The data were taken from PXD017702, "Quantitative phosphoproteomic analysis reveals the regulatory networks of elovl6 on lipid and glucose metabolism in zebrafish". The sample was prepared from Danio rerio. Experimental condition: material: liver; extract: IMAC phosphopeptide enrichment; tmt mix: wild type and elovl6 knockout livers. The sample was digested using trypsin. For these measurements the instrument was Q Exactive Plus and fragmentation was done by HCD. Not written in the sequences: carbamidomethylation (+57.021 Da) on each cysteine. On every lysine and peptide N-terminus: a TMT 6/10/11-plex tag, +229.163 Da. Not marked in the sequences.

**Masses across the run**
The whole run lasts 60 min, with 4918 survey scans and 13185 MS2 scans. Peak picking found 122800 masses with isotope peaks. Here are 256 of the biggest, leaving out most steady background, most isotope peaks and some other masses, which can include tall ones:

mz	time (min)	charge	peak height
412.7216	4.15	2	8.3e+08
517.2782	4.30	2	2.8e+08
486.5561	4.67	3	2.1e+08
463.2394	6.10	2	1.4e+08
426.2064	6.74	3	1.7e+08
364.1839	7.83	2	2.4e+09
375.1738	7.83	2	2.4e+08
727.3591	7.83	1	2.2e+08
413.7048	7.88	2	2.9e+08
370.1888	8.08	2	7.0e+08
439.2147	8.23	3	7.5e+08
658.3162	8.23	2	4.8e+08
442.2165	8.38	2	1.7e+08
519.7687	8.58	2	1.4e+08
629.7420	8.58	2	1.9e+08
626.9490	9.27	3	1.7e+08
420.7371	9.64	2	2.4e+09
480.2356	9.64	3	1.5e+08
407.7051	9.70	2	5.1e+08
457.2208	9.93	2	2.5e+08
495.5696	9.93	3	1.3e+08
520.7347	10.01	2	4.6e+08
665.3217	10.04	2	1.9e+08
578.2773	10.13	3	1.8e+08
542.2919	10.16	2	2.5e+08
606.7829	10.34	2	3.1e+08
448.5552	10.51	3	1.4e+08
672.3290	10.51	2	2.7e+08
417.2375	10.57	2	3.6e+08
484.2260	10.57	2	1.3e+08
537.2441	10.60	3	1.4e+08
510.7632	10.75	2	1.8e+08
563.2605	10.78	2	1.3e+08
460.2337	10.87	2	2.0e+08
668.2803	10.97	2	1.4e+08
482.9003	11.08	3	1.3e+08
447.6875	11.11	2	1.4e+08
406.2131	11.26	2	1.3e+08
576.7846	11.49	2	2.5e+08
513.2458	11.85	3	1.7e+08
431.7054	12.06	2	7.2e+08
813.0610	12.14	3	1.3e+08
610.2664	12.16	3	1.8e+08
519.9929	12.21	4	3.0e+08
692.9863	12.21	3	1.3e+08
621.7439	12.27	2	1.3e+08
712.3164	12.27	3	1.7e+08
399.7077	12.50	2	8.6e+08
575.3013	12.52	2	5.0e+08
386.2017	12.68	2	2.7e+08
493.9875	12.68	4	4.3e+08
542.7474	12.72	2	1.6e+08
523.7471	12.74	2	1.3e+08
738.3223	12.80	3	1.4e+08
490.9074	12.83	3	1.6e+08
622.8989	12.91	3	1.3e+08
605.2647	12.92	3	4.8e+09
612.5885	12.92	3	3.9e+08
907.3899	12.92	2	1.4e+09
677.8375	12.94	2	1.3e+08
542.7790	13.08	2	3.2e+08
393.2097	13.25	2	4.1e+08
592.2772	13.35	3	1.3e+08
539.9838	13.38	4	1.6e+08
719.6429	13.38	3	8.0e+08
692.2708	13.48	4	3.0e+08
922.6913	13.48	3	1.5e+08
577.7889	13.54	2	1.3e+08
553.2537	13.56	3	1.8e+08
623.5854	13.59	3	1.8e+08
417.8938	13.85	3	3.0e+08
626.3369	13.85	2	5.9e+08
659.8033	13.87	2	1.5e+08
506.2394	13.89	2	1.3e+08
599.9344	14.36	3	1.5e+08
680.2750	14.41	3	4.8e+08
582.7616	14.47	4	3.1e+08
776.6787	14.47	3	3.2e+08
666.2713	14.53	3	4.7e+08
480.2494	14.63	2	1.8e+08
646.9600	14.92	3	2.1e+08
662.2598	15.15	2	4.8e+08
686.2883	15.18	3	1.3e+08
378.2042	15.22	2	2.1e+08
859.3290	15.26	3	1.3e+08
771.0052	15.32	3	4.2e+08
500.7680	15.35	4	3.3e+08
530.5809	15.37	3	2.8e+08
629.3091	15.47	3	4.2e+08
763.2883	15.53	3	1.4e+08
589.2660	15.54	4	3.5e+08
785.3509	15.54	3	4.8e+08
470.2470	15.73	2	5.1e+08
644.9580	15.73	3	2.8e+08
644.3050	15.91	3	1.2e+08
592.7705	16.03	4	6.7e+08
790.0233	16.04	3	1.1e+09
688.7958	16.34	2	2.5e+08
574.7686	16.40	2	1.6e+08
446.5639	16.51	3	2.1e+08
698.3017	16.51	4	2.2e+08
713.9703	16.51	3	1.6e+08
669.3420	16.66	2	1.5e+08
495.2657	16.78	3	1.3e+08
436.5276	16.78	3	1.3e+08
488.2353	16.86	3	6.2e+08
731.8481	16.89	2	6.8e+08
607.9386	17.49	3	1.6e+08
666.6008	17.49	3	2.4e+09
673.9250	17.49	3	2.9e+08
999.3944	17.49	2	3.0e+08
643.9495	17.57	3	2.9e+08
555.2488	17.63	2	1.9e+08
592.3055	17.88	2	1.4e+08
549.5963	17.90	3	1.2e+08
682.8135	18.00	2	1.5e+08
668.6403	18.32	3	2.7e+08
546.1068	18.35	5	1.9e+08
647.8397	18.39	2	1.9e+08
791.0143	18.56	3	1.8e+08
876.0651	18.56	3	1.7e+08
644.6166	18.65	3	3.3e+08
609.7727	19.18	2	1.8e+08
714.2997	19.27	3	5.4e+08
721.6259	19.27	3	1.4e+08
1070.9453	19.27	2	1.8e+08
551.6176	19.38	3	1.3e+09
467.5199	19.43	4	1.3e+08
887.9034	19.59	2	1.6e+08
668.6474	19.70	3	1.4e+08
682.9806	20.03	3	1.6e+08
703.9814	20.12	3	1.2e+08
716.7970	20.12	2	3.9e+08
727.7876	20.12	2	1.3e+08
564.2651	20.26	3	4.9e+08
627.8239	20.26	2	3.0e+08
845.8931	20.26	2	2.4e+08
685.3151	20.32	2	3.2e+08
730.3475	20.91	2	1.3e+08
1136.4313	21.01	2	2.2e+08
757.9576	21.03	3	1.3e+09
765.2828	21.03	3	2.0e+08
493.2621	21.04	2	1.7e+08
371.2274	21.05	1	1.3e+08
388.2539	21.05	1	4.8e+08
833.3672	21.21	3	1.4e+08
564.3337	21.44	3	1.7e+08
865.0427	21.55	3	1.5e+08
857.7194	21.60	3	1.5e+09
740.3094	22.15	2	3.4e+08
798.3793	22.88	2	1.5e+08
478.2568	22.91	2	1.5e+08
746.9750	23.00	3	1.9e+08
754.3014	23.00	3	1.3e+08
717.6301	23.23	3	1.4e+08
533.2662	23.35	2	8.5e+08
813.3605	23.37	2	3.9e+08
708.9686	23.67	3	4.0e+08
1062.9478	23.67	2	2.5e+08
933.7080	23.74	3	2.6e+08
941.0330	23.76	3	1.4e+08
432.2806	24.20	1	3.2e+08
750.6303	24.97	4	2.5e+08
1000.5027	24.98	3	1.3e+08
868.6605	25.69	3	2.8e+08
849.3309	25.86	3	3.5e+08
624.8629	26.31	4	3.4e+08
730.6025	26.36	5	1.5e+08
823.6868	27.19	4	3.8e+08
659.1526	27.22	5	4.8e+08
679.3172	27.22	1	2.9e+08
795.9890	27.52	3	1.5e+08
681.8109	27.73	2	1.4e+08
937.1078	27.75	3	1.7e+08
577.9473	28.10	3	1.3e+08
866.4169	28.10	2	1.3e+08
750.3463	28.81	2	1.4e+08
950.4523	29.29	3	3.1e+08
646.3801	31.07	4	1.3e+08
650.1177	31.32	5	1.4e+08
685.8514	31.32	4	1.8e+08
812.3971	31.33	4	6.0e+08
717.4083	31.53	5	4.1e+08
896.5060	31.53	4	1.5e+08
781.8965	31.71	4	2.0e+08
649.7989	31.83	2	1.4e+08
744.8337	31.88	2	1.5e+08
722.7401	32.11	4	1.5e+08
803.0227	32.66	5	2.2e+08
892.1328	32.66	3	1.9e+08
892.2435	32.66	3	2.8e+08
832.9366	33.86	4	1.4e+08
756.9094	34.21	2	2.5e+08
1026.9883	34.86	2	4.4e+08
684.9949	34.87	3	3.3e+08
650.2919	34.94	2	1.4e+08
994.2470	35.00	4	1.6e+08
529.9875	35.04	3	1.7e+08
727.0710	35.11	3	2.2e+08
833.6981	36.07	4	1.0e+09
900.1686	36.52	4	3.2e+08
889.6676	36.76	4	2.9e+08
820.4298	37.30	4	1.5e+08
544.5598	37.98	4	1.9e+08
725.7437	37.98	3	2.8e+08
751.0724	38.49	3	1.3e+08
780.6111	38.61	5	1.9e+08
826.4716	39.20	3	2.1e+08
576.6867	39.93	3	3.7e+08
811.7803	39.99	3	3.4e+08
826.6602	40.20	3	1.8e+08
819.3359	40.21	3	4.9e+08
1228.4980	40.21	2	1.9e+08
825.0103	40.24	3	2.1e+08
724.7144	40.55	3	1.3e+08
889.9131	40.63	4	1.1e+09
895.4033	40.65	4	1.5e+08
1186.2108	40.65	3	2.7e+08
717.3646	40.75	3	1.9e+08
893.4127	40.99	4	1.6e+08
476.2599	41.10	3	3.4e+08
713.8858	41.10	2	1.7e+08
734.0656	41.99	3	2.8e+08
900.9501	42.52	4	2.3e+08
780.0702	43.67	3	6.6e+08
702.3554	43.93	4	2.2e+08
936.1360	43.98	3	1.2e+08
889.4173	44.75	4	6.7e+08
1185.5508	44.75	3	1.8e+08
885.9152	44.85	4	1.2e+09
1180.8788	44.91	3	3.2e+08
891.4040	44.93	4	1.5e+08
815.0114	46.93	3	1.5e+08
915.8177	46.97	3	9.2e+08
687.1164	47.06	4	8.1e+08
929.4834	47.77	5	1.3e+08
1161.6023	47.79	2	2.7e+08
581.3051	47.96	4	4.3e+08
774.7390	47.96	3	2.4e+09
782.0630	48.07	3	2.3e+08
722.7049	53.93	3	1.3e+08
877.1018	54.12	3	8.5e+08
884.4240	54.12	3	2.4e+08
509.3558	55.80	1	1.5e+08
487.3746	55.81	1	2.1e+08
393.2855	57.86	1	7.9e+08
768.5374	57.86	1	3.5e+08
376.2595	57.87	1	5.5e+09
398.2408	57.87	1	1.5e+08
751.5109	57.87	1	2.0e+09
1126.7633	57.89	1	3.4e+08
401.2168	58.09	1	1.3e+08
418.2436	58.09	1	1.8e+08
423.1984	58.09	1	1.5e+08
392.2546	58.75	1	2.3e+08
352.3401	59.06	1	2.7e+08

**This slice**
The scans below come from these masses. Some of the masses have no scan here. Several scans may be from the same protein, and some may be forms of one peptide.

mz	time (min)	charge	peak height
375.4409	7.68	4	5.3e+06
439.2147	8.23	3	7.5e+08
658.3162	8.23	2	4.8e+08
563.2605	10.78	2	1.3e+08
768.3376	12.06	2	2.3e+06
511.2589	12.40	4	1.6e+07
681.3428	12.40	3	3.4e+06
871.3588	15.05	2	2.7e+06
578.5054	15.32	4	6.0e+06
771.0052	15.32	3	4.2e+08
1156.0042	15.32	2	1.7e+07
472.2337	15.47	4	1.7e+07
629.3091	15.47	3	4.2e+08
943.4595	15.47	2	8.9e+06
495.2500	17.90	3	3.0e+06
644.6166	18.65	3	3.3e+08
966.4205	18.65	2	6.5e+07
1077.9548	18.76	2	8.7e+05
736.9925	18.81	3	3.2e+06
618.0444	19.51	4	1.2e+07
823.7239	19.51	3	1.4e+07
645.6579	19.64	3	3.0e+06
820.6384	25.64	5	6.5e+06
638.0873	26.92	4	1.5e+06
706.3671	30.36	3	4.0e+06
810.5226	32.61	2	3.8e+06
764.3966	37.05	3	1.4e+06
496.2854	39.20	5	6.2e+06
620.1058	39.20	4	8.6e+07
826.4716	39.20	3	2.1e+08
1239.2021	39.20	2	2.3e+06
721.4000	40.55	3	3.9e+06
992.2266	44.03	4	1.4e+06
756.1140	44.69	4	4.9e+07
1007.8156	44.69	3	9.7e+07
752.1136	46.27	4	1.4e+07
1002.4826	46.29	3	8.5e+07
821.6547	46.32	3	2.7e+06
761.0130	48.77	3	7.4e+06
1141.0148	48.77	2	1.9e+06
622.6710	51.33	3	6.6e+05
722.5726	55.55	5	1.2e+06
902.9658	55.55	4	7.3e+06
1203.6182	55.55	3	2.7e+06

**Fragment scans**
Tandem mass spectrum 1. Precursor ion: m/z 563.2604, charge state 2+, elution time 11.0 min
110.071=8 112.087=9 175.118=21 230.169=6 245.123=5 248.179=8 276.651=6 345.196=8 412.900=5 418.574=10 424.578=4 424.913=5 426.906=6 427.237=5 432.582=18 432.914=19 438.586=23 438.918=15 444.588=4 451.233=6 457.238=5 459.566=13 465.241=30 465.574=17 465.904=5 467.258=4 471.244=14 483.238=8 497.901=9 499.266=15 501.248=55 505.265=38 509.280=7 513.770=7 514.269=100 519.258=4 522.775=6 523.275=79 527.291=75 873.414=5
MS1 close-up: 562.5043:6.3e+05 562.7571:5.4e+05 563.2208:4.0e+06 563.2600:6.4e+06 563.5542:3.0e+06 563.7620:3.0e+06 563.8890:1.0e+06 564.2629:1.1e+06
Candidate: DSS[Phospho]PPASR (80%) or DS[Phospho]SPPASR (10%)
The doubt is over which residue is modified.
Protein: Uncharacterized protein pxnb isoform X1 (pxnb, A0A8M9Q9X1)
Fragment matches (top candidate):
parent-H3PO4^2	514.269
y5	527.291
b3-H3PO4	501.248
y1	175.118
imm. R-NH3	112.087
b1	345.196
y5-H2O	509.280
tag ion	230.169
y2-NH3	245.123

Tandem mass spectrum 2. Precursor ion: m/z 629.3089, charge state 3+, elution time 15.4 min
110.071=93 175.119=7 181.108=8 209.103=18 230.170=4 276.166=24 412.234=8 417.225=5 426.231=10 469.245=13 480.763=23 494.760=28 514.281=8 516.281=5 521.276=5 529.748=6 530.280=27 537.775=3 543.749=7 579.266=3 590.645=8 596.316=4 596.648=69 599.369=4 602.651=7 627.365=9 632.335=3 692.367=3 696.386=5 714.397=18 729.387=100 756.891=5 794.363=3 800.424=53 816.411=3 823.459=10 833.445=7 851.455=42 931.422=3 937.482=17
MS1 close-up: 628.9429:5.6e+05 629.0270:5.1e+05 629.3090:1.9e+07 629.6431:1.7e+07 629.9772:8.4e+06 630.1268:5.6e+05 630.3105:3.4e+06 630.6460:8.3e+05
Candidate: S[Phospho]QSLSHHAPVQETR (65%) or SQS[Phospho]LSHHAPVQETR (35%)
The doubt is over which residue is modified.
Protein: Cordon-bleu protein-like 1b (cobll1b, A0A8M6Z2T6)
Fragment matches (top candidate):
y6	729.387
imm. H	110.071
parent-H3PO4^3	596.648
y7	800.424
b6-H3PO4	851.455
b7-H3PO4^2	494.760
b8-H3PO4^2	530.280
y2	276.166
b5-H3PO4	714.397
HA internal	209.103
y8	937.482
y8^2	469.245
b6-H3PO4^2	426.231
b4-H3PO4	627.365
b3-H3PO4	514.281
HA-CO internal	181.108
y1	175.119
b7^2	543.749
b12-H3PO4^2	756.891
tag ion	230.170
b8^2	579.266
b5-H2O	794.363
y5	632.335
b6-H2O	931.422
y9^2	537.775
b11-H3PO4^2	692.367

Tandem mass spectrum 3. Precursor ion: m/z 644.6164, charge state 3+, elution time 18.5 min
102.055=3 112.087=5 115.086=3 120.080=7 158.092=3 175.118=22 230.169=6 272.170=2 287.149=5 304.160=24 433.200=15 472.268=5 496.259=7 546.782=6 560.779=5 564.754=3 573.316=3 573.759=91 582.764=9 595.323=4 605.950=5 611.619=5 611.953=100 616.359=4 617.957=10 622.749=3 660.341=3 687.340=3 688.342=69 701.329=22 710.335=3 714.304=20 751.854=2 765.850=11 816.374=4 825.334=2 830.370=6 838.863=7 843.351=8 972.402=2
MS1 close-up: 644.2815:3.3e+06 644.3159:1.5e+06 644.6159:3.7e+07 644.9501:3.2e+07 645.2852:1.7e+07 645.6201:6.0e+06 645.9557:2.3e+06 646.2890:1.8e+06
Candidate: GGQTDFREPS[Phospho]DEER (99%)
Protein: Eukaryotic translation initiation factor 4H (eif4h, F1QYM4)
Fragment matches:
parent-H3PO4^3	611.953
y9-H3PO4^2	573.759
b5	688.342
y2	304.160
b11-H3PO4^2	701.329
y1	175.118
y6-H3PO4	714.304
y3	433.200
b12-H3PO4^2	765.850
y7-H3PO4	843.351
imm. F	120.080
b7^2	496.259
b13-H3PO4^2	830.370
tag ion	230.169
b8^2	560.779
imm. R-NH3	112.087
b3	472.268
imm. E	102.055
b4	573.316
y9^2	622.749
y1-NH3	158.092

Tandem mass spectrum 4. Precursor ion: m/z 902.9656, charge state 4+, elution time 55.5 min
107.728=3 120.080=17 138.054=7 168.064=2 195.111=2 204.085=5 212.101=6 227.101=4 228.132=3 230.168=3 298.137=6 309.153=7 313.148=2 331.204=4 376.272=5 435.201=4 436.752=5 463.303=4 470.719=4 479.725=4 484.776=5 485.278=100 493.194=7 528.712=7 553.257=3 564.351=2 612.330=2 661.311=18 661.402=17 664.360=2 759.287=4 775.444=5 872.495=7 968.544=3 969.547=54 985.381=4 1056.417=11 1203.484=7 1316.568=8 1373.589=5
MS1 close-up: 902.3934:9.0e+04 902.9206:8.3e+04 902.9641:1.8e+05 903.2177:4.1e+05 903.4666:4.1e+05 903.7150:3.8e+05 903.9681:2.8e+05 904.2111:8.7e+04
Candidate: TCST[Phospho]PEAFLGPSGASLVNLDSLIPPNPTSK (40%) or TCS[Phospho]TPEAFLGPSGASLVNLDSLIPPNPTSK (40%) or T[Phospho]CSTPEAFLGPSGASLVNLDSLIPPNPTSK (5%)
The doubt is over which residue is modified.
Protein: Epsin-3 isoform X1 (epn3a, A0AC58J3P7)
Fragment matches (top candidate):
y7^2	485.278
y7	969.547
b4-H3PO4	661.311
y4	661.402
imm. F	120.080
b7	1056.417
b9	1316.568
b8	1203.484
PPN internal	309.153
y6	872.495
PN internal	212.101
PEA internal	298.137
y5	775.444
b10	1373.589
y6^2	436.752
y1	376.272
b4	759.287
y4^2	331.204
y2	463.303
PE internal	227.101
b6	985.381
tag ion	230.168
NL internal	228.132
PP internal	195.111
y3	564.351
NPT internal	313.148

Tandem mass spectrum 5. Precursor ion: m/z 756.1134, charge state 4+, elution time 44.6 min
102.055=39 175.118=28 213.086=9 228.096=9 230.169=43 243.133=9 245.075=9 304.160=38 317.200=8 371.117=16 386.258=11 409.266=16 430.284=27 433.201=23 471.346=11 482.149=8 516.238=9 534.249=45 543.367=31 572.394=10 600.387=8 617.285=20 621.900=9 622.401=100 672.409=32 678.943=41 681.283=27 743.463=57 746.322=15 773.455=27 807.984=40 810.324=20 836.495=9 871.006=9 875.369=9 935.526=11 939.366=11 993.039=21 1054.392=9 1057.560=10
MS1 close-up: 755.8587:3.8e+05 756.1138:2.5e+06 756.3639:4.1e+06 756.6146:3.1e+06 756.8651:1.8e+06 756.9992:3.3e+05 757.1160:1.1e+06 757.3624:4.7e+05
Candidate: SLLETIKLEEGS[Phospho]EDEEM[Oxidation]TEER (99%)
Protein: Ankyrin-3 isoform X15 (ank3b, A0AC58GWZ0)
Fragment matches:
b7^2	622.401
b9^2	743.463
y4	534.249
tag ion	230.169
b8^2	678.943
b10^2	807.984
imm. E	102.055
y2	304.160
b4	672.409
b3	543.367
y1	175.118
y5	681.283
b5	773.455
b2	430.284
y3	433.201
b14-H3PO4^2	993.039
y5-CH4SO	617.285
y6	810.324
y6-CH4SO	746.322
b13-H3PO4^2	935.526
IK internal	471.346
y7	939.366
b15-H3PO4^2	1057.560
TIK internal	572.394
ED internal	245.075
y8	1054.392
b11^2	836.495
y7-CH4SO	875.369
b12-H3PO4^2	871.006
LE internal	243.133
y4-H2O	516.238
KLE internal	600.387
b1	317.200

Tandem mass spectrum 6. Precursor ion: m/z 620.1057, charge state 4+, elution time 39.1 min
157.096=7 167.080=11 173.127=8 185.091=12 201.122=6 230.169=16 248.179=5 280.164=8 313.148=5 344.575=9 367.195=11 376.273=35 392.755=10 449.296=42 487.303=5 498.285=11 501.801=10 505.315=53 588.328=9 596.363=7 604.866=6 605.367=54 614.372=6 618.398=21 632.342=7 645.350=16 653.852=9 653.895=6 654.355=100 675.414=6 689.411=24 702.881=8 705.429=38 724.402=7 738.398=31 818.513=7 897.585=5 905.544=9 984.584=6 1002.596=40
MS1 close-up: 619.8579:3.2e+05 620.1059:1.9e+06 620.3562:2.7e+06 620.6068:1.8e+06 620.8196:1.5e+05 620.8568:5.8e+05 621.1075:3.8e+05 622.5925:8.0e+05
Candidate: QKS[Phospho]LPTNPAPSLSLEK (99%)
Protein: Cordon-bleu protein-like 1b (cobll1b, A0A8M6Z2T6)
Fragment matches:
b7^2	654.355
b7-H3PO4^2	605.367
y2	505.315
b4-H3PO4^2	449.296
y7	1002.596
y4	705.429
y1	376.273
b9^2	738.398
b9-H3PO4^2	689.411
y3	618.398
b7-H2O^2	645.350
tag ion	230.169
PS internal	185.091
PS-H2O internal	167.080
b4^2	498.285
b3-H3PO4^2	392.755
y7^2	501.801
b6-H2O^2	588.328
y6	905.544
b8^2	702.881
SL-CO internal	173.127
PS-CO internal	157.096
y5	818.513
y7-H2O	984.584
SL internal	201.122
b8-H3PO4^2	653.895
y2-H2O	487.303
PTN internal	313.148
b4-H3PO4	897.585

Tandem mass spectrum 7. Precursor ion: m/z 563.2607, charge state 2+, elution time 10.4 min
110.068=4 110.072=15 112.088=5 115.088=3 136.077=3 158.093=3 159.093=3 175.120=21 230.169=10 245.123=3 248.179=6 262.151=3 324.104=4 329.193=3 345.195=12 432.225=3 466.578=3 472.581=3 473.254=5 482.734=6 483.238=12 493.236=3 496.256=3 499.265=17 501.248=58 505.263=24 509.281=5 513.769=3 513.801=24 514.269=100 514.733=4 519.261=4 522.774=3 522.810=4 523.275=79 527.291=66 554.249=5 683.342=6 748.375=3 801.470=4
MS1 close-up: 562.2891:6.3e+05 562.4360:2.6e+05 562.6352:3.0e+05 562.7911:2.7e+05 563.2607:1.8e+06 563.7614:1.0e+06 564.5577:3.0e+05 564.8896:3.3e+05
Candidate: DSS[Phospho]PPASR (98%)
Protein: Uncharacterized protein pxnb isoform X1 (pxnb, A0A8M9Q9X1)
Fragment matches:
parent-H3PO4^2	514.269
y5	527.291
b3-H3PO4	501.248
y1	175.120
b1	345.195
tag ion	230.169
y7-H3PO4	683.342
parent-H2O^2	554.249
imm. R-NH3	112.088
y5-H2O	509.281
y1-NH3	158.093
y2-NH3	245.123
b2	432.225
y2	262.151

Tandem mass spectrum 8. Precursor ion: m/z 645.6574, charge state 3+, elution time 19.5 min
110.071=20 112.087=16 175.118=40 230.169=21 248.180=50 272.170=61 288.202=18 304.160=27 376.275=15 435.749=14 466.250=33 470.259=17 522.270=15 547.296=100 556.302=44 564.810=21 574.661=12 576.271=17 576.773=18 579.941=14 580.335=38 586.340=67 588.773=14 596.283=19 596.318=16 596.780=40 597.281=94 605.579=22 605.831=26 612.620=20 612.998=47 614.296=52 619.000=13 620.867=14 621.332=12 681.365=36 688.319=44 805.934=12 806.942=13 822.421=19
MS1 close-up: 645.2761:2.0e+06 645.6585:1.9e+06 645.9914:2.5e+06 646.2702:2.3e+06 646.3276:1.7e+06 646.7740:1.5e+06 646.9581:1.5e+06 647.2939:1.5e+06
Candidate: RRS[Phospho]PPAS[Phospho]LPPPAGSR (90%)
Protein: Histone H3-like centromeric protein A (cenpa, Q803H4)
Fragment matches:
parent-H3PO4^3	612.998
y1	175.118
y7	681.365
tag ion	230.169
y12-H3PO4^2	564.810
imm. R-NH3	112.087
b7-H3PO4^2	522.270

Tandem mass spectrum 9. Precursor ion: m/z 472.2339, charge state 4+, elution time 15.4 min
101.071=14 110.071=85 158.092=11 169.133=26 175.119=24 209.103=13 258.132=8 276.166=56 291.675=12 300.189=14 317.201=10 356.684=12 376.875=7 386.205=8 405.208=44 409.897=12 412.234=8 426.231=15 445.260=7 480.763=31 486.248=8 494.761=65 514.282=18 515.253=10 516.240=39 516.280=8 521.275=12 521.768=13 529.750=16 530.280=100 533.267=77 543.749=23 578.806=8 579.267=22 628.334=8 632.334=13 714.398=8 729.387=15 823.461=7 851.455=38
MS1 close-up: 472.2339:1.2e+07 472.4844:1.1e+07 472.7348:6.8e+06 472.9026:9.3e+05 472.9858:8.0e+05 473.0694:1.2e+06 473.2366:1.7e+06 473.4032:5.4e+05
Candidate: SQS[Phospho]LSHHAPVQETR (70%) or SQSLS[Phospho]HHAPVQETR (30%)
The doubt is over which residue is modified.
Protein: Cordon-bleu protein-like 1b (cobll1b, A0A8M6Z2T6)
Fragment matches (top candidate):
b8-H3PO4^2	530.280
imm. H	110.071
y4	533.267
b7-H3PO4^2	494.761
y2	276.166
y3	405.208
y4-NH3	516.240
b6-H3PO4	851.455
y1	175.119
b7^2	543.749
b8^2	579.267
b3-H3PO4	514.282
b6-H3PO4^2	426.231
y6	729.387
imm. Q	101.071
HA internal	209.103
y5	632.334
y6-NH3^2	356.684
y1-NH3	158.092
b1	317.201
y4-H2O	515.253
b5-H3PO4	714.398
b10-H3PO4^2	628.334
b9-H3PO4^2	578.806
y4-H2O^2	258.132
b2	445.260

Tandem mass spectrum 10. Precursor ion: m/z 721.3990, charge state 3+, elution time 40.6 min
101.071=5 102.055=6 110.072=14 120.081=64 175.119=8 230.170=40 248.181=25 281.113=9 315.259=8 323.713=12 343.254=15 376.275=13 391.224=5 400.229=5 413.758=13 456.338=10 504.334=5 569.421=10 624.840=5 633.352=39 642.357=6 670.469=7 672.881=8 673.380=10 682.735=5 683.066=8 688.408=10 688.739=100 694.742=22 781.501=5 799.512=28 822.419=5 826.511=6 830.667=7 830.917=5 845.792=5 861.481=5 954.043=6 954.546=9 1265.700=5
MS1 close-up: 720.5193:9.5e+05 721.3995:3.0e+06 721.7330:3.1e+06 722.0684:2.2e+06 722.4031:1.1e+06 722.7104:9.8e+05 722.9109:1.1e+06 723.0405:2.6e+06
Candidate: ILLTEPPMNPT[Phospho]KNR (99%)
Protein: Actin-related protein 2-A (actr2a, Q7SXW6) (or a close relative)
Fragment matches:
parent-H3PO4^3	688.739
tag ion	230.170
y9-H3PO4^2	633.352
b5	799.512
b1	343.254
y5-H3PO4^2	413.758
y3^2	323.713
b3	569.421
b2	456.338
y1	175.119
a1	315.259
b4	670.469
imm. E	102.055
y5-H3PO4	826.511
y9-H3PO4	1265.700
y13-H3PO4^2	861.481
b5-H2O	781.501

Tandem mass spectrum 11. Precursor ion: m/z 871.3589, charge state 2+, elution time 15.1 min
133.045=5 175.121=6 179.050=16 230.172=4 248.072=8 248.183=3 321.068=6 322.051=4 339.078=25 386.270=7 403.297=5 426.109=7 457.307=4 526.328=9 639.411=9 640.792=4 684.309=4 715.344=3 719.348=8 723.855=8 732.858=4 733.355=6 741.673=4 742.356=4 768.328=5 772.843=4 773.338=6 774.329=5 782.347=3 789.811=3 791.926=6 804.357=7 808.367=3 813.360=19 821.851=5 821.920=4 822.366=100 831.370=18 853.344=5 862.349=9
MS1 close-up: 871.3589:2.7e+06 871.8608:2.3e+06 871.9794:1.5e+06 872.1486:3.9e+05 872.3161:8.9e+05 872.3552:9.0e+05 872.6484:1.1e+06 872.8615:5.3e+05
Candidate: RAS[Phospho]IGSSSSSSSCC (20%) or RASIGSSSSS[Phospho]SSCC (15%) or RASIGSSSS[Phospho]SSSCC (15%) or RASIGSSSSSS[Phospho]SCC (15%) or other (35%)
The doubt is over which residue is modified.
Protein: Cordon-bleu protein-like 1b (cobll1b, A0A8M6Z2T6), if the peptide is right
Fragment matches (top candidate):
parent-H3PO4^2	822.366
y2	339.078
y1	179.050
b3-H3PO4	526.328
b4-H3PO4	639.411
parent-H2O^2	862.349
b1	386.270
y3	426.109
y2-H2O	321.068
b2	457.307

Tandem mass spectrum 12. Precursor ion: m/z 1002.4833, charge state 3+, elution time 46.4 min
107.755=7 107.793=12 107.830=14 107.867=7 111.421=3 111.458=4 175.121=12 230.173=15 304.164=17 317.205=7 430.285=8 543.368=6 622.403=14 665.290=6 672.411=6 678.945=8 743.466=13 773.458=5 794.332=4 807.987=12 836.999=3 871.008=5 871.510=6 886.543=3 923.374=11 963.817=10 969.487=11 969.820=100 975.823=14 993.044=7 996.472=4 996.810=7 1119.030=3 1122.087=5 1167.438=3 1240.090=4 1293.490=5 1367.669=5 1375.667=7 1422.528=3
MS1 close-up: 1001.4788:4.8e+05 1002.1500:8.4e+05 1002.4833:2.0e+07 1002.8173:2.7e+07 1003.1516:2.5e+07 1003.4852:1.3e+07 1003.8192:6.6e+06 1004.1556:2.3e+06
Relative to scan 5, the neutral mass is about 16.00 Da lighter. Shared peaks include that scan's b4, b5, b7^2, b8^2, b9^2, b10^2, y1 and y2. Moved by the same mass: that scan's y5 to 665.290, y6 to 794.332, y7 to 923.374.
Candidate: SLLETIKLEEGS[Phospho]EDEEMTEER (99%)
Protein: Ankyrin-3 isoform X15 (ank3b, A0AC58GWZ0)
Fragment matches:
parent-H3PO4^3	969.820
y2	304.164
b7^2	622.403
b9^2	743.466
y1	175.121
b10^2	807.987
y7	923.374
b8^2	678.945
b2	430.285
parent-NH3^3	996.810
b14-H3PO4^2	993.044
b1	317.205
b12-H3PO4^2+i	871.510
b4	672.411
y5	665.290
b3	543.368
b16-H3PO4^2	1122.087
b12-H3PO4^2	871.008
y11-H3PO4	1293.490
b5	773.458
y6	794.332
parent-H2O^3	996.472
b6	886.543
y9	1167.438
y12-H3PO4	1422.528

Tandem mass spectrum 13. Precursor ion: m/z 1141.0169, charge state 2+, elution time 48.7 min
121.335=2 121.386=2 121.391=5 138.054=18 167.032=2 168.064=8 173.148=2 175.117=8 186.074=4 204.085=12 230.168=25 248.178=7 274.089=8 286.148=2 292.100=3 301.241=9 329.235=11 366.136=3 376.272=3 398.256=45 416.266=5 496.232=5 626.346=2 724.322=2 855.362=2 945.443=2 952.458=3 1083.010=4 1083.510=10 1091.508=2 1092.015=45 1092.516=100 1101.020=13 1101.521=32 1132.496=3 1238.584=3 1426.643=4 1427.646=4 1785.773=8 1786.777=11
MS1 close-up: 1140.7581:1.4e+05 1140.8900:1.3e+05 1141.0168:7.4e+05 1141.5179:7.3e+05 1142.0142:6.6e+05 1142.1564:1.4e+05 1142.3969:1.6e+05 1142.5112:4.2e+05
Candidate: VS[Phospho]PMMGMSAQGFNSMIQR (90%)
Protein: Epsin-2 isoform X1 (epn2, A0AC58J3E6)
Fragment matches:
parent-H3PO4^2+i	1092.516
b2-H3PO4	398.256
parent-H3PO4^2	1092.015
tag ion	230.168
b1	329.235
y16+i	1786.777
a1	301.241
y16	1785.773
y1	175.117
b2	496.232
y13+i	1427.646
y13	1426.643
y8	952.458
parent-NH3^2	1132.496
y11	1238.584
b4-H3PO4	626.346
b5	855.362
b7-H3PO4	945.443
y2-NH3	286.148
b4	724.322

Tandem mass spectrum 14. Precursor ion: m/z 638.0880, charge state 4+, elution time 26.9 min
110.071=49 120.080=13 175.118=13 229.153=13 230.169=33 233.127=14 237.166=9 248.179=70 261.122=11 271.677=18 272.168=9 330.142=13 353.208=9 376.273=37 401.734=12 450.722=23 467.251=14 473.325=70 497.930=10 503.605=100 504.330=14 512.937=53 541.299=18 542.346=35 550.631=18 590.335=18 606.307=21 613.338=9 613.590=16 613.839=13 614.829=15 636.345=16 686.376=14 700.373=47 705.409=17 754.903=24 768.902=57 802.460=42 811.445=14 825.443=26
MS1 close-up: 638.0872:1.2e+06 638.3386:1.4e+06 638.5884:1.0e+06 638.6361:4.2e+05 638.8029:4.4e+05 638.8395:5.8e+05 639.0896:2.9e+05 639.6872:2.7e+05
Candidate: no reliable match

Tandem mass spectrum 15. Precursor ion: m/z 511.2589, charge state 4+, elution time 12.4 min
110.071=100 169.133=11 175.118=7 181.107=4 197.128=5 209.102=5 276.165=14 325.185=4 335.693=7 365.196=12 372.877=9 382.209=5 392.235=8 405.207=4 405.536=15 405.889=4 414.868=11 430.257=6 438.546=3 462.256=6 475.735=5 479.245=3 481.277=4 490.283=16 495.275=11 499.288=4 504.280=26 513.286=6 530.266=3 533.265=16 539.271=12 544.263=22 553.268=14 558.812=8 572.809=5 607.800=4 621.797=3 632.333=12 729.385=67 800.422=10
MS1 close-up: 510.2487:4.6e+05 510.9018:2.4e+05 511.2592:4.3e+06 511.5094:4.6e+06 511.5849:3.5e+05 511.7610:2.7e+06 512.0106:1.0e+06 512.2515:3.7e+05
Candidate: RSQS[Phospho]LSHHAPVQETR (85%) or RS[Phospho]QSLSHHAPVQETR (10%)
The doubt is over which residue is modified.
Protein: Cordon-bleu protein-like 1b (cobll1b, A0A8M6Z2T6)
Fragment matches (top candidate):
imm. H	110.071
y6	729.385
b7-H3PO4^2	504.280
b7-H2O^2	544.263
y4	533.265
y2	276.165
b7^2	553.268
y6^2	365.196
y5	632.333
PV-CO internal	169.133
b8^3	414.868
y7	800.422
b5-H3PO4^2	392.235
y1	175.118
b4-H3PO4^2	335.693
HA internal	209.102
b6-H2O^2	475.735
b8-H3PO4^2	572.809
PV internal	197.128
PVQ internal	325.185
HA-CO internal	181.107
y3	405.207
b9^3	438.546
b8^2	621.797

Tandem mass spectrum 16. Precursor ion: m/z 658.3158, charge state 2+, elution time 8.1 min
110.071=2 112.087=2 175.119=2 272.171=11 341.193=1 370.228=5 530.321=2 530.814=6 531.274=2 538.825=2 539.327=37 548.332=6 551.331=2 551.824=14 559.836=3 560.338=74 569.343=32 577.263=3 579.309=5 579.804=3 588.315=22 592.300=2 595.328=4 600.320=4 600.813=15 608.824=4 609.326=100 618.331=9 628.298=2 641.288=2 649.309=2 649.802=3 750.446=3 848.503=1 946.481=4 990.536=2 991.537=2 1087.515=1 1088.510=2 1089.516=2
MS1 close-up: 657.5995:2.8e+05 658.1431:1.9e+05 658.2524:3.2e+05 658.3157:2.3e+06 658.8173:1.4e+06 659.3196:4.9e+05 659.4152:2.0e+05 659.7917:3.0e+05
Candidate: AS[Phospho]PRRS[Phospho]PR (99%)
Protein: Translocon-associated protein subunit alpha (ssr1, Q8AWW3)
Fragment matches:
parent-H3PO4^2	609.326
y2	272.171
b2-H3PO4	370.228
b6-H3PO4	946.481
parent-NH3^2	649.802
y4-H2O	577.263
y6-H3PO4	750.446
imm. R-NH3	112.087
parent-H2O^2	649.309
y1	175.119
y3-H3PO4	341.193

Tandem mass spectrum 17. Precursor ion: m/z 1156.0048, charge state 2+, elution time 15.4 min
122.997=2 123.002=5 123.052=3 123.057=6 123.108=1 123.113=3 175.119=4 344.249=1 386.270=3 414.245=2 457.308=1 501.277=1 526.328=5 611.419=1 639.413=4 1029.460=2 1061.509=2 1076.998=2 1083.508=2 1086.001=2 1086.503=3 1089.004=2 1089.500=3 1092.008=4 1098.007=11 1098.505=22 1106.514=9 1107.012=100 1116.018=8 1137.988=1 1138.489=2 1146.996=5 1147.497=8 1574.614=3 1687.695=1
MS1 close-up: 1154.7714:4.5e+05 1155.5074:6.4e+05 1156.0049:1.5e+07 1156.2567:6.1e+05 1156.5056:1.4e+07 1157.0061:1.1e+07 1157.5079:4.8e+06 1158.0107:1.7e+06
Candidate: RAS[Phospho]IGSSSSSSSCCSSPAAR (90%)
Protein: Cordon-bleu protein-like 1b (cobll1b, A0A8M6Z2T6)
Fragment matches:
parent-H3PO4^2	1107.012
parent-NH3^2	1147.497
b3-H3PO4	526.328
parent-H2O^2	1146.996
y1	175.119
b4-H3PO4	639.413
b1	386.270
y16	1574.614
y4	414.245
b2	457.308
y5	501.277
y17	1687.695

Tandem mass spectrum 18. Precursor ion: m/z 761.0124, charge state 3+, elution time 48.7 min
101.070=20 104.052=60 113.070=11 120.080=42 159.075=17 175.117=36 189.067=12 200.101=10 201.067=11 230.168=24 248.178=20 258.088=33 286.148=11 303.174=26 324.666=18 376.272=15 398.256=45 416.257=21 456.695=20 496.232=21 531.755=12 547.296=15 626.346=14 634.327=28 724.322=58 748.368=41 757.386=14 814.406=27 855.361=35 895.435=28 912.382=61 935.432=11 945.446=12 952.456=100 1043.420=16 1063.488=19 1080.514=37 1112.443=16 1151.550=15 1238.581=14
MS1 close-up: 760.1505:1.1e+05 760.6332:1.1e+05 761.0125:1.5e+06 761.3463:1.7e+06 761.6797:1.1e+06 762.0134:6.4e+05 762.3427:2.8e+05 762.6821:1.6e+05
The same neutral mass as scan 13, in a different charge state and at about the same time. Shared peaks include scan 13's b2, b4, b5, y1, y8 and y11.
Candidate: VS[Phospho]PMMGMSAQGFNSMIQR (99%)
Protein: Epsin-2 isoform X1 (epn2, A0AC58J3E6)
Fragment matches:
y8	952.456
b6	912.382
imm. M	104.052
b4	724.322
b2-H3PO4	398.256
imm. F	120.080
y6	748.368
y9	1080.514
y1	175.117
b5	855.361
y5	634.327
y7	895.435
b6-H3PO4	814.406
y2	303.174
tag ion	230.168
y3	416.257
b2	496.232
imm. Q	101.070
y9-NH3	1063.488
SA internal	159.075
b8-H2O	1112.443
b7	1043.420
y4	547.296
y10	1151.550
y11	1238.581
b4-H3PO4	626.346
b5-H3PO4	757.386
MG internal	189.067
y9-H2O^2	531.755
b7-H3PO4	945.446
y8-NH3	935.432
y2-NH3	286.148
AQ internal	200.101

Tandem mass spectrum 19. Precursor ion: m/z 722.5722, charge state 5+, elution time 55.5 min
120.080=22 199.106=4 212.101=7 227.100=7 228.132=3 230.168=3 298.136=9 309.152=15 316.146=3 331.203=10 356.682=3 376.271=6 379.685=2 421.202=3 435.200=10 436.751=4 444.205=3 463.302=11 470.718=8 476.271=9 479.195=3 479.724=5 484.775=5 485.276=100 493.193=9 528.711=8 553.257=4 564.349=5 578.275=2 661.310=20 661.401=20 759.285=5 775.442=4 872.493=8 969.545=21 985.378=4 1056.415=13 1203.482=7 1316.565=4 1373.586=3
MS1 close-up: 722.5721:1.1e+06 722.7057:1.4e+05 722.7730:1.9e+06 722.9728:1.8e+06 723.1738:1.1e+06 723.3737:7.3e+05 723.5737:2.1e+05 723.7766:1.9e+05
Candidate: TCST[Phospho]PEAFLGPSGASLVNLDSLIPPNPTSK (85%) or other (15%)
Protein: Epsin-3 isoform X1 (epn3a, A0AC58J3P7)
Fragment matches:
y7^2	485.276
imm. F	120.080
y7	969.545
y4	661.401
b4-H3PO4	661.310
PPN internal	309.152
b7	1056.415
y2	463.302
y4^2	331.203
PEA internal	298.136
y7-H2O^2	476.271
y6	872.493
PN internal	212.101
b8	1203.482
PE internal	227.100
y1	376.271
b4	759.285
y3	564.349
y6^2	436.751
b6	985.378
b9	1316.565
PT internal	199.106
y5	775.442
LDS internal	316.146
b10	1373.586
tag ion	230.168
NL internal	228.132
b3	578.275

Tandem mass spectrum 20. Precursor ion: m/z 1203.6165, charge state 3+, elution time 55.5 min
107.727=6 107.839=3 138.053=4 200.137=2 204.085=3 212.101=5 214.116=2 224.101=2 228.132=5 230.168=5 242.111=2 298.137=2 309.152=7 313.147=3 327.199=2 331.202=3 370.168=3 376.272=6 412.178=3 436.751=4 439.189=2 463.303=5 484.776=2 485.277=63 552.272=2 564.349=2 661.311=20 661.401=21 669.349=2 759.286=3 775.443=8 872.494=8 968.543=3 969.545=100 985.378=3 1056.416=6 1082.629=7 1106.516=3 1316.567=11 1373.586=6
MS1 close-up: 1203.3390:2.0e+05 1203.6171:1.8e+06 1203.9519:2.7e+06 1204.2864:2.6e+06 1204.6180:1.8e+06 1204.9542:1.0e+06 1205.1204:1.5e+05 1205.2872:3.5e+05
The same neutral mass as scan 19, in a different charge state and at about the same time. The peaks in common include that scan's y3, y4, y4^2, y5, y6, y6^2, y7 and y7^2.
Candidate: TCST[Phospho]PEAFLGPSGASLVNLDSLIPPNPTSK (55%) or TCS[Phospho]TPEAFLGPSGASLVNLDSLIPPNPTSK (30%) or T[Phospho]CSTPEAFLGPSGASLVNLDSLIPPNPTSK (5%)
The doubt is over which residue is modified.
Protein: Epsin-3 isoform X1 (epn3a, A0AC58J3P7)
Fragment matches (top candidate):
y7	969.545
y7^2	485.277
y4	661.401
b4-H3PO4	661.311
b9	1316.567
y6	872.494
y5	775.443
y8	1082.629
PPN internal	309.152
b7	1056.416
y1	376.272
b10	1373.586
PN internal	212.101
tag ion	230.168
y2	463.303
NL internal	228.132
y6^2	436.751
b6	985.378
y4^2	331.202
b4	759.286
NPT internal	313.147
GPS-H2O internal	224.101
NL-CO internal	200.137
GPS internal	242.111
LVN internal	327.199
VN internal	214.116
y3	564.349
PEA internal	298.137

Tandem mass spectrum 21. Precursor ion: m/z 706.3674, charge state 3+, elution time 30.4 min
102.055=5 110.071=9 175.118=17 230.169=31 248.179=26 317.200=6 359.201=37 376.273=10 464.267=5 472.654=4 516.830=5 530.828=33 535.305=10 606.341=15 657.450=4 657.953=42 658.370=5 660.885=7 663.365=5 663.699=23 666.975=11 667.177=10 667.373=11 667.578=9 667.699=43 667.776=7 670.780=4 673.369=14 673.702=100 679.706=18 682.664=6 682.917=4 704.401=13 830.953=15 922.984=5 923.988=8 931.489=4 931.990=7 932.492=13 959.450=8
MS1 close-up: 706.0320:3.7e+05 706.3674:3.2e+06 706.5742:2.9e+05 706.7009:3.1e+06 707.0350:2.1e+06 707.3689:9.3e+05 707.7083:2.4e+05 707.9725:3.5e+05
Candidate: SFAAPKPYSPSS[Phospho]PSR (90%) or SFAAPKPYSPS[Phospho]SPSR (10%)
The doubt is over which residue is modified.
Protein: Cordon-bleu protein-like 1b (cobll1b, A0A8M6Z2T6)
Fragment matches (top candidate):
parent-H3PO4^3	673.702
y3	359.201
b6^2	530.828
tag ion	230.169
y1	175.118
b12-H3PO4^2	830.953
b4	606.341
b9^2	704.401
b3	535.305
y9-H3PO4	959.450
b8^2	660.885
b1	317.200
b2	464.267

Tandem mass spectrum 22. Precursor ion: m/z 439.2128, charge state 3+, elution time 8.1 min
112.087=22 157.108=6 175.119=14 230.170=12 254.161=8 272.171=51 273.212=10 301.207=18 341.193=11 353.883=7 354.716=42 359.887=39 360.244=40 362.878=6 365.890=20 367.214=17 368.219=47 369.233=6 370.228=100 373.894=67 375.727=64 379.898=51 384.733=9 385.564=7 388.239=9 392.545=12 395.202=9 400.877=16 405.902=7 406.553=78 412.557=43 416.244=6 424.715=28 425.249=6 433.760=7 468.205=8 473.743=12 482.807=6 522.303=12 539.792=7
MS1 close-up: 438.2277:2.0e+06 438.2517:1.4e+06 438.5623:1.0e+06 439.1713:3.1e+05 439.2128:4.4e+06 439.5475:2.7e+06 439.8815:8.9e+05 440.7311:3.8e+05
Candidate: AS[Phospho]PRRS[Phospho]PR (99%)
Protein: Translocon-associated protein subunit alpha (ssr1, Q8AWW3)
Fragment matches:
b2-H3PO4	370.228
parent-H3PO4^3	406.553
y6-H3PO4^2	375.727
y2	272.171
y6^2	424.715
imm. R-NH3	112.087
b1	301.207
y1	175.119
tag ion	230.170
b6-H3PO4^2	473.743
y3-H3PO4	341.193
a1	273.212
y2-H2O	254.161
b2	468.205
y1-H2O	157.108

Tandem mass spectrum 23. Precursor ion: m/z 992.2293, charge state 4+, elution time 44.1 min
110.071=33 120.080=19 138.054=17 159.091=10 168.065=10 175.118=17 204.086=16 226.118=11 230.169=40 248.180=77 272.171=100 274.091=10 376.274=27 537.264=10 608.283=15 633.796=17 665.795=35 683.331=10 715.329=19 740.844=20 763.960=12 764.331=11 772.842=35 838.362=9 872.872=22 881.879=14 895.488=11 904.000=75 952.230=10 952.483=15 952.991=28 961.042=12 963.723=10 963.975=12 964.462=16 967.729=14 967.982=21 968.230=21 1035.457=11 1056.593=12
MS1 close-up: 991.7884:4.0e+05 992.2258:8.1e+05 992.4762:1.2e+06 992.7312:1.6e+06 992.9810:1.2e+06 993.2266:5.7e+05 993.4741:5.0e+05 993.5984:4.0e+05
Candidate: VEM[Oxidation]GTSNHNDVDMSWIPQETLNQINKAS[Phospho]PR (85%) or other (15%)
Protein: Translocon-associated protein subunit alpha (ssr1, Q8AWW3)
Fragment matches:
y2	272.171
y14-H3PO4^2	904.000
tag ion	230.169
b12^2	772.842
b10^2	665.795
imm. H	110.071
y14^2	952.991
b14-H2O^2	872.872
parent-H3PO4^4+i	967.982
parent-H3PO4^4+2i	968.230
b11^2	715.329
y1	175.118
b7	964.462
b9^2	608.283
parent-H3PO4^4	967.729
b14^2	881.879
b12-NH3^2	764.331
PQ internal	226.118
PQETLN internal	683.331
imm. W	159.091
b13^2	838.362

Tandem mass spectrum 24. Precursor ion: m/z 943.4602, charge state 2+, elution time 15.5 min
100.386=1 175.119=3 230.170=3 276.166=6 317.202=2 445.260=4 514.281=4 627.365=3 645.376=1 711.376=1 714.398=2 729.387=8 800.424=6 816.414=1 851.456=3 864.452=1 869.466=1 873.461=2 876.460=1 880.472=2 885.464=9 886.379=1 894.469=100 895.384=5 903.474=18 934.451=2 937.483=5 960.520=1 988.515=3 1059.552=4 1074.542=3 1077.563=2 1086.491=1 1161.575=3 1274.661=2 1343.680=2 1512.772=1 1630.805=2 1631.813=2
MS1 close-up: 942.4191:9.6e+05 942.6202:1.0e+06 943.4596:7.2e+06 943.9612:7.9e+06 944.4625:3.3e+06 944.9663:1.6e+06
Relative to scan 15, this peptide measures about 156.10 Da lighter. Shared peaks include that scan's y1, y2, y6 and y7.
Candidate: SQS[Phospho]LSHHAPVQETR (98%)
Protein: Cordon-bleu protein-like 1b (cobll1b, A0A8M6Z2T6)
Fragment matches:
parent-H3PO4^2	894.469
y6	729.387
y2	276.166
y7	800.424
y8	937.483
b3-H3PO4	514.281
b8-H3PO4	1059.552
b2	445.260
y1	175.119
tag ion	230.170
y10	1161.575
y9	1074.542
b4-H3PO4	627.365
b6-H3PO4	851.456
b7-H3PO4	988.515
y12-H3PO4	1343.680
y11	1274.661
b1	317.202
b5-H3PO4	714.398
parent-H2O^2	934.451
b12-H3PO4	1512.772
y6-H2O	711.376
b7	1086.491

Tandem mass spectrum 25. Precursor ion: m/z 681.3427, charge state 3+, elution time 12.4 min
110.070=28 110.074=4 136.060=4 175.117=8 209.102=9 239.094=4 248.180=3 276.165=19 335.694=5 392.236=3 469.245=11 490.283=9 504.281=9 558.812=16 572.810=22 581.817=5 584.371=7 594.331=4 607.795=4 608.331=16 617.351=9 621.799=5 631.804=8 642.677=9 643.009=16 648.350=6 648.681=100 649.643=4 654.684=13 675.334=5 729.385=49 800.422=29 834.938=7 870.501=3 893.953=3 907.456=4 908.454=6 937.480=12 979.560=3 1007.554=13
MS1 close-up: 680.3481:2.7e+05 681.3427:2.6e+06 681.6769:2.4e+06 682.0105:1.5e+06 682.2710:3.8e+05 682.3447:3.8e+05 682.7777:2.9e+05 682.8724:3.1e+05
The same neutral mass as scan 15, at another charge and at about the same time. Shared peaks include that scan's b8^2, y1, y2, y6 and y7.
Candidate: RSQS[Phospho]LSHHAPVQETR (50%) or RS[Phospho]QSLSHHAPVQETR (45%)
The doubt is over which residue is modified.
Protein: Cordon-bleu protein-like 1b (cobll1b, A0A8M6Z2T6)
Fragment matches (top candidate):
parent-H3PO4^3	648.681
y6	729.385
y7	800.422
imm. H	110.070
b8-H3PO4^2	572.810
y2	276.165
b9-H3PO4^2	608.331
b7-H3PO4	1007.554
y8	937.480
y8^2	469.245
HA internal	209.102
b7-H3PO4^2	504.281
y1	175.117
b13-H3PO4^2	834.938
b8^2	621.799
parent-H2O^3	675.334
b4-H3PO4^2	335.694
b6-H3PO4	870.501
b5-H3PO4^2	392.236

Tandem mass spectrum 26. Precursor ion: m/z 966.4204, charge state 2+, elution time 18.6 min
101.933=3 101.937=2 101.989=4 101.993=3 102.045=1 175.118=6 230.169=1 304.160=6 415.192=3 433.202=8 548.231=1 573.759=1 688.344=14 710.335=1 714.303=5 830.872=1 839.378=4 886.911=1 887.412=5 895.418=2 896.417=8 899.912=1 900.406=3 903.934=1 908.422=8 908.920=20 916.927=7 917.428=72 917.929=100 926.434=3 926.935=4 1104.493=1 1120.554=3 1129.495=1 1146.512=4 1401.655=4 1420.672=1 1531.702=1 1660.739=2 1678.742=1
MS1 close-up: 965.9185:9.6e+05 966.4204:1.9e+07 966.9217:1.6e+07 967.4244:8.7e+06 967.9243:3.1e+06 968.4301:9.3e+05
Same neutral mass as scan 3, in a different charge state and at about the same time. Shared peaks include scan 3's b5, y1, y2 and y3.
Candidate: GGQTDFREPS[Phospho]DEER (90%)
Protein: Eukaryotic translation initiation factor 4H (eif4h, F1QYM4)
Fragment matches:
parent-H3PO4^2+i	917.929
parent-H3PO4^2	917.428
b5	688.344
y3	433.202
y2	304.160
y1	175.118
y6-H3PO4	714.303
y9-H3PO4	1146.512
b11-H3PO4	1401.655
y3-H2O	415.192
b8	1120.554
y9-H3PO4^2	573.759
y4	548.231
tag ion	230.169

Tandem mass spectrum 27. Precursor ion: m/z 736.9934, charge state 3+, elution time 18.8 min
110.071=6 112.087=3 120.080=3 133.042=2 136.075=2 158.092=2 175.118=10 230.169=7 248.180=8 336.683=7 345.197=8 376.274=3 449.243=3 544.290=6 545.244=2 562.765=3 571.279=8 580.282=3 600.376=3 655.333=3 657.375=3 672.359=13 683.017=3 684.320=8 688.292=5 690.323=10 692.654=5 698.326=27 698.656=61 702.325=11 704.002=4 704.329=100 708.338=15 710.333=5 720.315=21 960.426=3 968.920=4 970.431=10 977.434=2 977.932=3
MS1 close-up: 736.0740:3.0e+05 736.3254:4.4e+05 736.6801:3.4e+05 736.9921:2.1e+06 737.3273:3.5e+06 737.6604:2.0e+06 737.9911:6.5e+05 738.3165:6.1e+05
Candidate: GGGRDS[Phospho]REDFDQSGGGFR (90%)
Protein: Eukaryotic translation initiation factor 4H (eif4h, F1QYM4)
Fragment matches:
parent-H3PO4^3	704.329
y13-H3PO4^2	720.315
y7	708.338
b5	672.359
b11-H3PO4^2	702.325
y9	970.431
y7-H2O	690.323
y1	175.118
b9-H3PO4^2	571.279
b5^2	336.683
tag ion	230.169
imm. R-NH3	112.087
imm. F	120.080
b7-H3PO4^2	449.243
y6	580.282
b5-NH3	655.333
y1-NH3	158.092

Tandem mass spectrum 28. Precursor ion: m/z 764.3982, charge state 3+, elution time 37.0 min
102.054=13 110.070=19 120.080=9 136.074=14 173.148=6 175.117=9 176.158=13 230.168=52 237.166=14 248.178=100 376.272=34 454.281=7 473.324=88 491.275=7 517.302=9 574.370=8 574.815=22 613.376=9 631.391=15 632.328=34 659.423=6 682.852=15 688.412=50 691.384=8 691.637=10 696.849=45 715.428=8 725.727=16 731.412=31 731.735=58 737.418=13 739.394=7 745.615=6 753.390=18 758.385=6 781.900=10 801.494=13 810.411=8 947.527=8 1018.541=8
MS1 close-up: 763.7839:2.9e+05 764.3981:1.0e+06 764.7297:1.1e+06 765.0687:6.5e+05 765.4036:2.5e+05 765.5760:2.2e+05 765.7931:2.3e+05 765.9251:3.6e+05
Candidate: EVTRGS[Phospho]ISAVT[Phospho]LSQPK (30%) or EVTRGSIS[Phospho]AVT[Phospho]LSQPK (30%) or EVTRGS[Phospho]IS[Phospho]AVTLSQPK (20%) or EVT[Phospho]RGSISAVT[Phospho]LSQPK (5%) or other (15%)
The doubt is over which residue is modified.
Protein: Ras-related protein Rab-25 (rab25b, Q4KME3)
Fragment matches (top candidate):
y2	473.324
parent-H3PO4^3	731.735
tag ion	230.168
y4	688.412
b11-H3PO4^2	696.849
y1	376.272
b12-H3PO4^2	753.390
y2^2	237.166
imm. E	102.054
y5	801.494
b4	715.428
parent-H2O^3	758.385

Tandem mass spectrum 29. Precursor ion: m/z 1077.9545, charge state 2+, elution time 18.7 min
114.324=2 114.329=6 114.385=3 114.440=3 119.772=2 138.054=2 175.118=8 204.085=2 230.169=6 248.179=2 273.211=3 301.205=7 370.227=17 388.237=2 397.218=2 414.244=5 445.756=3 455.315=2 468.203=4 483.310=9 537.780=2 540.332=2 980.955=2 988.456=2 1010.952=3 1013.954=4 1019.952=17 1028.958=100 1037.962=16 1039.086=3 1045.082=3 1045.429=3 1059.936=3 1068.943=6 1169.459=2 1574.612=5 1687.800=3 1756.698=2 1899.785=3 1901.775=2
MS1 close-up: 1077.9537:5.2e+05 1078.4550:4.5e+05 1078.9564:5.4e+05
Compared with scan 17, this peptide measures about 156.10 Da lighter. Shared peaks include that scan's y1, y4 and y16. Moved by the same mass: scan 17's b2 to 301.205 (b1 here).
Candidate: AS[Phospho]IGSSSSSSSCCSSPAAR (90%)
Protein: Cordon-bleu protein-like 1b (cobll1b, A0A8M6Z2T6)
Fragment matches:
parent-H3PO4^2	1028.958
b2-H3PO4	370.227
b3-H3PO4	483.310
y1	175.118
b1	301.205
tag ion	230.169
parent-H2O^2	1068.943
y16	1574.612
y4	414.244
b2	468.203
a1	273.211
y4-NH3	397.218
y11	1169.459
b4-H3PO4	540.332

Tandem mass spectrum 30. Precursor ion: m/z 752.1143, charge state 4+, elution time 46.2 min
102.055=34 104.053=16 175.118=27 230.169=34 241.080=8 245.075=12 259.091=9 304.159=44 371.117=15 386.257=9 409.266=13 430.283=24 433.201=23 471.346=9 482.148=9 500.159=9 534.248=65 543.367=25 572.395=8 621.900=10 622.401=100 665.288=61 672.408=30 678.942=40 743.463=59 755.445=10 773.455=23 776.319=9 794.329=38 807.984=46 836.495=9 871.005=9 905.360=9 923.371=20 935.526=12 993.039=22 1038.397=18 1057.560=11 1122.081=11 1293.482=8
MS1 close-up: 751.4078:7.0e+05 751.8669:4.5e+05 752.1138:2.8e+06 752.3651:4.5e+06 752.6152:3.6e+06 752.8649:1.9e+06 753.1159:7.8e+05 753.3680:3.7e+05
Same neutral mass as scan 12, at another charge and at about the same time. Recurring here: scan 12's b8^2, b9^2, b10^2, y1, y2, y5, y6 and y7.
Candidate: SLLETIKLEEGS[Phospho]EDEEMTEER (99%)
Protein: Ankyrin-3 isoform X15 (ank3b, A0AC58GWZ0)
Fragment matches:
b7^2	622.401
y4	534.248
y5	665.288
b9^2	743.463
b10^2	807.984
y2	304.159
b8^2	678.942
y6	794.329
imm. E	102.055
tag ion	230.169
b4	672.408
y1	175.118
b3	543.367
b2	430.283
b5	773.455
y3	433.201
b14-H3PO4^2	993.039
y7	923.371
y8	1038.397
imm. M	104.053
ED internal	245.075
b13-H3PO4^2	935.526
b15-H3PO4^2	1057.560
b16-H3PO4^2	1122.081
b5-H2O	755.445
b12-H3PO4^2	871.005
IK internal	471.346
b11^2	836.495
y7-H2O	905.360
y6-H2O	776.319
EE internal	259.091
TIK internal	572.395
y11-H3PO4	1293.482
EE-H2O internal	241.080

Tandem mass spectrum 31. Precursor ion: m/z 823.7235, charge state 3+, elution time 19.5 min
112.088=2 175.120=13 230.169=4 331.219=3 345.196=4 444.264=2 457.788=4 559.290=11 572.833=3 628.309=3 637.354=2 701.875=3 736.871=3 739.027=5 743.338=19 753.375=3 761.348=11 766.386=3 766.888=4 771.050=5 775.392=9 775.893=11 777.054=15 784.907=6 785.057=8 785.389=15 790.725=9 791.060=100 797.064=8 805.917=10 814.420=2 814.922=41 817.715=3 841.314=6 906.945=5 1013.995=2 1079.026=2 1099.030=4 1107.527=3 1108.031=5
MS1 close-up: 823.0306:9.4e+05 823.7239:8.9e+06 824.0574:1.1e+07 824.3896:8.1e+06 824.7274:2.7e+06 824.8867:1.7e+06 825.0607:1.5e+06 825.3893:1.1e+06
Candidate: DVDS[Phospho]DPEEETEKPERR (99%)
Protein: Ankyrin-3 isoform X15 (ank3b, A0AC58GWZ0)
Fragment matches:
parent-H3PO4^3	791.060
y11^2	814.922
b5-H3PO4	743.338
y1	175.120
b3	559.290
y11-H2O^2	805.917
b5	841.314
y13-H3PO4^2	906.945
b1	345.196
b15-H3PO4^2	1099.030
tag ion	230.169
y5^2	457.788
y2	331.219
y7^2	572.833
parent-H2O^3	817.715
b4-H3PO4	628.309
y9^2	701.875
y8^2	637.354
imm. R-NH3	112.088
y15-H3PO4^2	1013.995
b2	444.264

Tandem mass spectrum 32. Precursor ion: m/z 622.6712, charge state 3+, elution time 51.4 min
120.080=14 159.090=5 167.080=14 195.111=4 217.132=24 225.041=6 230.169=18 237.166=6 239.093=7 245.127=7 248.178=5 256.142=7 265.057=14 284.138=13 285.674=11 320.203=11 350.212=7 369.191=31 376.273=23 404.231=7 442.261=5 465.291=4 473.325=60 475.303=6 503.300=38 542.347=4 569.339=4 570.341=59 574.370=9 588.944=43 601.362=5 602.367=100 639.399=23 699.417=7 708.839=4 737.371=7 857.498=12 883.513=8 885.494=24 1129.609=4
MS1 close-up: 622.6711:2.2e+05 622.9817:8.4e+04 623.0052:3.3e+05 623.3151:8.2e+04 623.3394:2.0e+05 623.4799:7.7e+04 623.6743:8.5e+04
Candidate: SSVVPWPFPS[Phospho]PK (99%)
Protein: EH domain-binding protein 1-like 1b (ehbp1l1b, E7FDY6)
Fragment matches:
b4	602.367
y2	473.325
b3	503.300
y4^2	369.191
PF-CO internal	217.132
b6	885.494
y4-H3PO4	639.399
y1	376.273
tag ion	230.169
imm. F	120.080
PS[Phospho] internal	265.057
PW internal	284.138
a6	857.498
y4-H3PO4^2	320.203
a4	574.370
y6-H3PO4	883.513
y4	737.371
PF internal	245.127
PW-CO internal	256.142
b2	404.231
b5	699.417
a3	475.303
y2^2	237.166
y6-H3PO4^2	442.261
imm. W	159.090
y3-H3PO4	542.347
b8	1129.609

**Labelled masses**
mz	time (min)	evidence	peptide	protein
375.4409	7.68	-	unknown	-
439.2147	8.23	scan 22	AS[Phospho]PRRS[Phospho]PR	ssr1
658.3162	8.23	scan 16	AS[Phospho]PRRS[Phospho]PR	ssr1
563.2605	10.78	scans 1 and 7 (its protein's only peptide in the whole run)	DSS[Phospho]PPASR	pxnb (rests on one peptide)
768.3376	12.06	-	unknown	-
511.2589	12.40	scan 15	RSQS[Phospho]LSHHAPVQETR (site uncertain)	cobll1b
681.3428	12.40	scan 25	RSQS[Phospho]LSHHAPVQETR (site uncertain)	cobll1b
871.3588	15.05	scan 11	RAS[Phospho]IGSSSSSSSCC (only a guess)	cobll1b, if the peptide is right
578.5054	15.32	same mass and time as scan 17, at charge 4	RAS[Phospho]IGSSSSSSSCCSSPAAR	cobll1b
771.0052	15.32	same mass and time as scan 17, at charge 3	RAS[Phospho]IGSSSSSSSCCSSPAAR	cobll1b
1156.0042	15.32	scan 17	RAS[Phospho]IGSSSSSSSCCSSPAAR	cobll1b
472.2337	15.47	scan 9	SQS[Phospho]LSHHAPVQETR (site uncertain)	cobll1b
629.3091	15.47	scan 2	S[Phospho]QSLSHHAPVQETR (site uncertain)	cobll1b
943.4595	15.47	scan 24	SQS[Phospho]LSHHAPVQETR	cobll1b
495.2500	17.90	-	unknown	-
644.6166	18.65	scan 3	GGQTDFREPS[Phospho]DEER	eif4h
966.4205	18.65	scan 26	GGQTDFREPS[Phospho]DEER	eif4h
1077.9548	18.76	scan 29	AS[Phospho]IGSSSSSSSCCSSPAAR	cobll1b
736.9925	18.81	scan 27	GGGRDS[Phospho]REDFDQSGGGFR	eif4h
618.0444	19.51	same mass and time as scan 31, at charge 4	DVDS[Phospho]DPEEETEKPERR	ank3b
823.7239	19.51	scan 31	DVDS[Phospho]DPEEETEKPERR	ank3b
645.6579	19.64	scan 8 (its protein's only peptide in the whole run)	RRS[Phospho]PPAS[Phospho]LPPPAGSR	cenpa (rests on one peptide)
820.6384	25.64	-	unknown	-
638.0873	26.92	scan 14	unknown	-
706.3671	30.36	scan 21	SFAAPKPYSPSS[Phospho]PSR (site uncertain)	cobll1b
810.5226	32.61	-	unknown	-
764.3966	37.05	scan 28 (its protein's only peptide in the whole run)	EVTRGS[Phospho]ISAVT[Phospho]LSQPK (site uncertain)	rab25b (rests on one peptide)
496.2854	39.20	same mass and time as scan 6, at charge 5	QKS[Phospho]LPTNPAPSLSLEK	cobll1b
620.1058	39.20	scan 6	QKS[Phospho]LPTNPAPSLSLEK	cobll1b
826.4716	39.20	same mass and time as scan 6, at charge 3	QKS[Phospho]LPTNPAPSLSLEK	cobll1b
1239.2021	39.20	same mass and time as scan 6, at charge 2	QKS[Phospho]LPTNPAPSLSLEK	cobll1b
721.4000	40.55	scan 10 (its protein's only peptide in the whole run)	ILLTEPPMNPT[Phospho]KNR	actr2a (or a close relative) (rests on one peptide)
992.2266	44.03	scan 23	VEM[Oxidation]GTSNHNDVDMSWIPQETLNQINKAS[Phospho]PR	ssr1
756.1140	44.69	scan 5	SLLETIKLEEGS[Phospho]EDEEM[Oxidation]TEER	ank3b
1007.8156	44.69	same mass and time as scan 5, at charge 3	SLLETIKLEEGS[Phospho]EDEEM[Oxidation]TEER	ank3b
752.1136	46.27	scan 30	SLLETIKLEEGS[Phospho]EDEEMTEER	ank3b
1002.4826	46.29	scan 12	SLLETIKLEEGS[Phospho]EDEEMTEER	ank3b
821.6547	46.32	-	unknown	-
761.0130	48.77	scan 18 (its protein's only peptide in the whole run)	VS[Phospho]PMMGMSAQGFNSMIQR	epn2 (rests on one peptide)
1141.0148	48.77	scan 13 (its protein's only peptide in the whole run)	VS[Phospho]PMMGMSAQGFNSMIQR	epn2 (rests on one peptide)
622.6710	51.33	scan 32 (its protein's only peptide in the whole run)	SSVVPWPFPS[Phospho]PK	ehbp1l1b (rests on one peptide)
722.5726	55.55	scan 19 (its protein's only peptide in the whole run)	TCST[Phospho]PEAFLGPSGASLVNLDSLIPPNPTSK	epn3a (rests on one peptide)
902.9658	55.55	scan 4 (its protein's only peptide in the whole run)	TCST[Phospho]PEAFLGPSGASLVNLDSLIPPNPTSK (site uncertain)	epn3a (rests on one peptide)
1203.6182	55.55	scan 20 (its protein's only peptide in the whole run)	TCST[Phospho]PEAFLGPSGASLVNLDSLIPPNPTSK (site uncertain)	epn3a (rests on one peptide)

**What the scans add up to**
- Scans 2, 6, 9, 15, 17, 21, 24, 25 and 29: 6 peptides of Cordon-bleu protein-like 1b (cobll1b, A0A8M6Z2T6). These scans cover residues 877-896, 962-977, 980-994 and 1005-1019 of its 1089 residues. Scan 11 may belong here too.
- Scans 3, 26 and 27: 2 peptides of Eukaryotic translation initiation factor 4H (eif4h, F1QYM4). These scans cover residues 147-164 and 206-219 of its 256 residues.
- Scans 5, 12, 30 and 31: 2 peptides of Ankyrin-3 isoform X15 (ank3b, A0AC58GWZ0). These scans cover residues 1459-1474 and 1772-1792 of its 2035 residues.
- Scans 16, 22 and 23: 2 peptides of Translocon-associated protein subunit alpha (ssr1, Q8AWW3). These scans cover residues 245-278 of its 290 residues.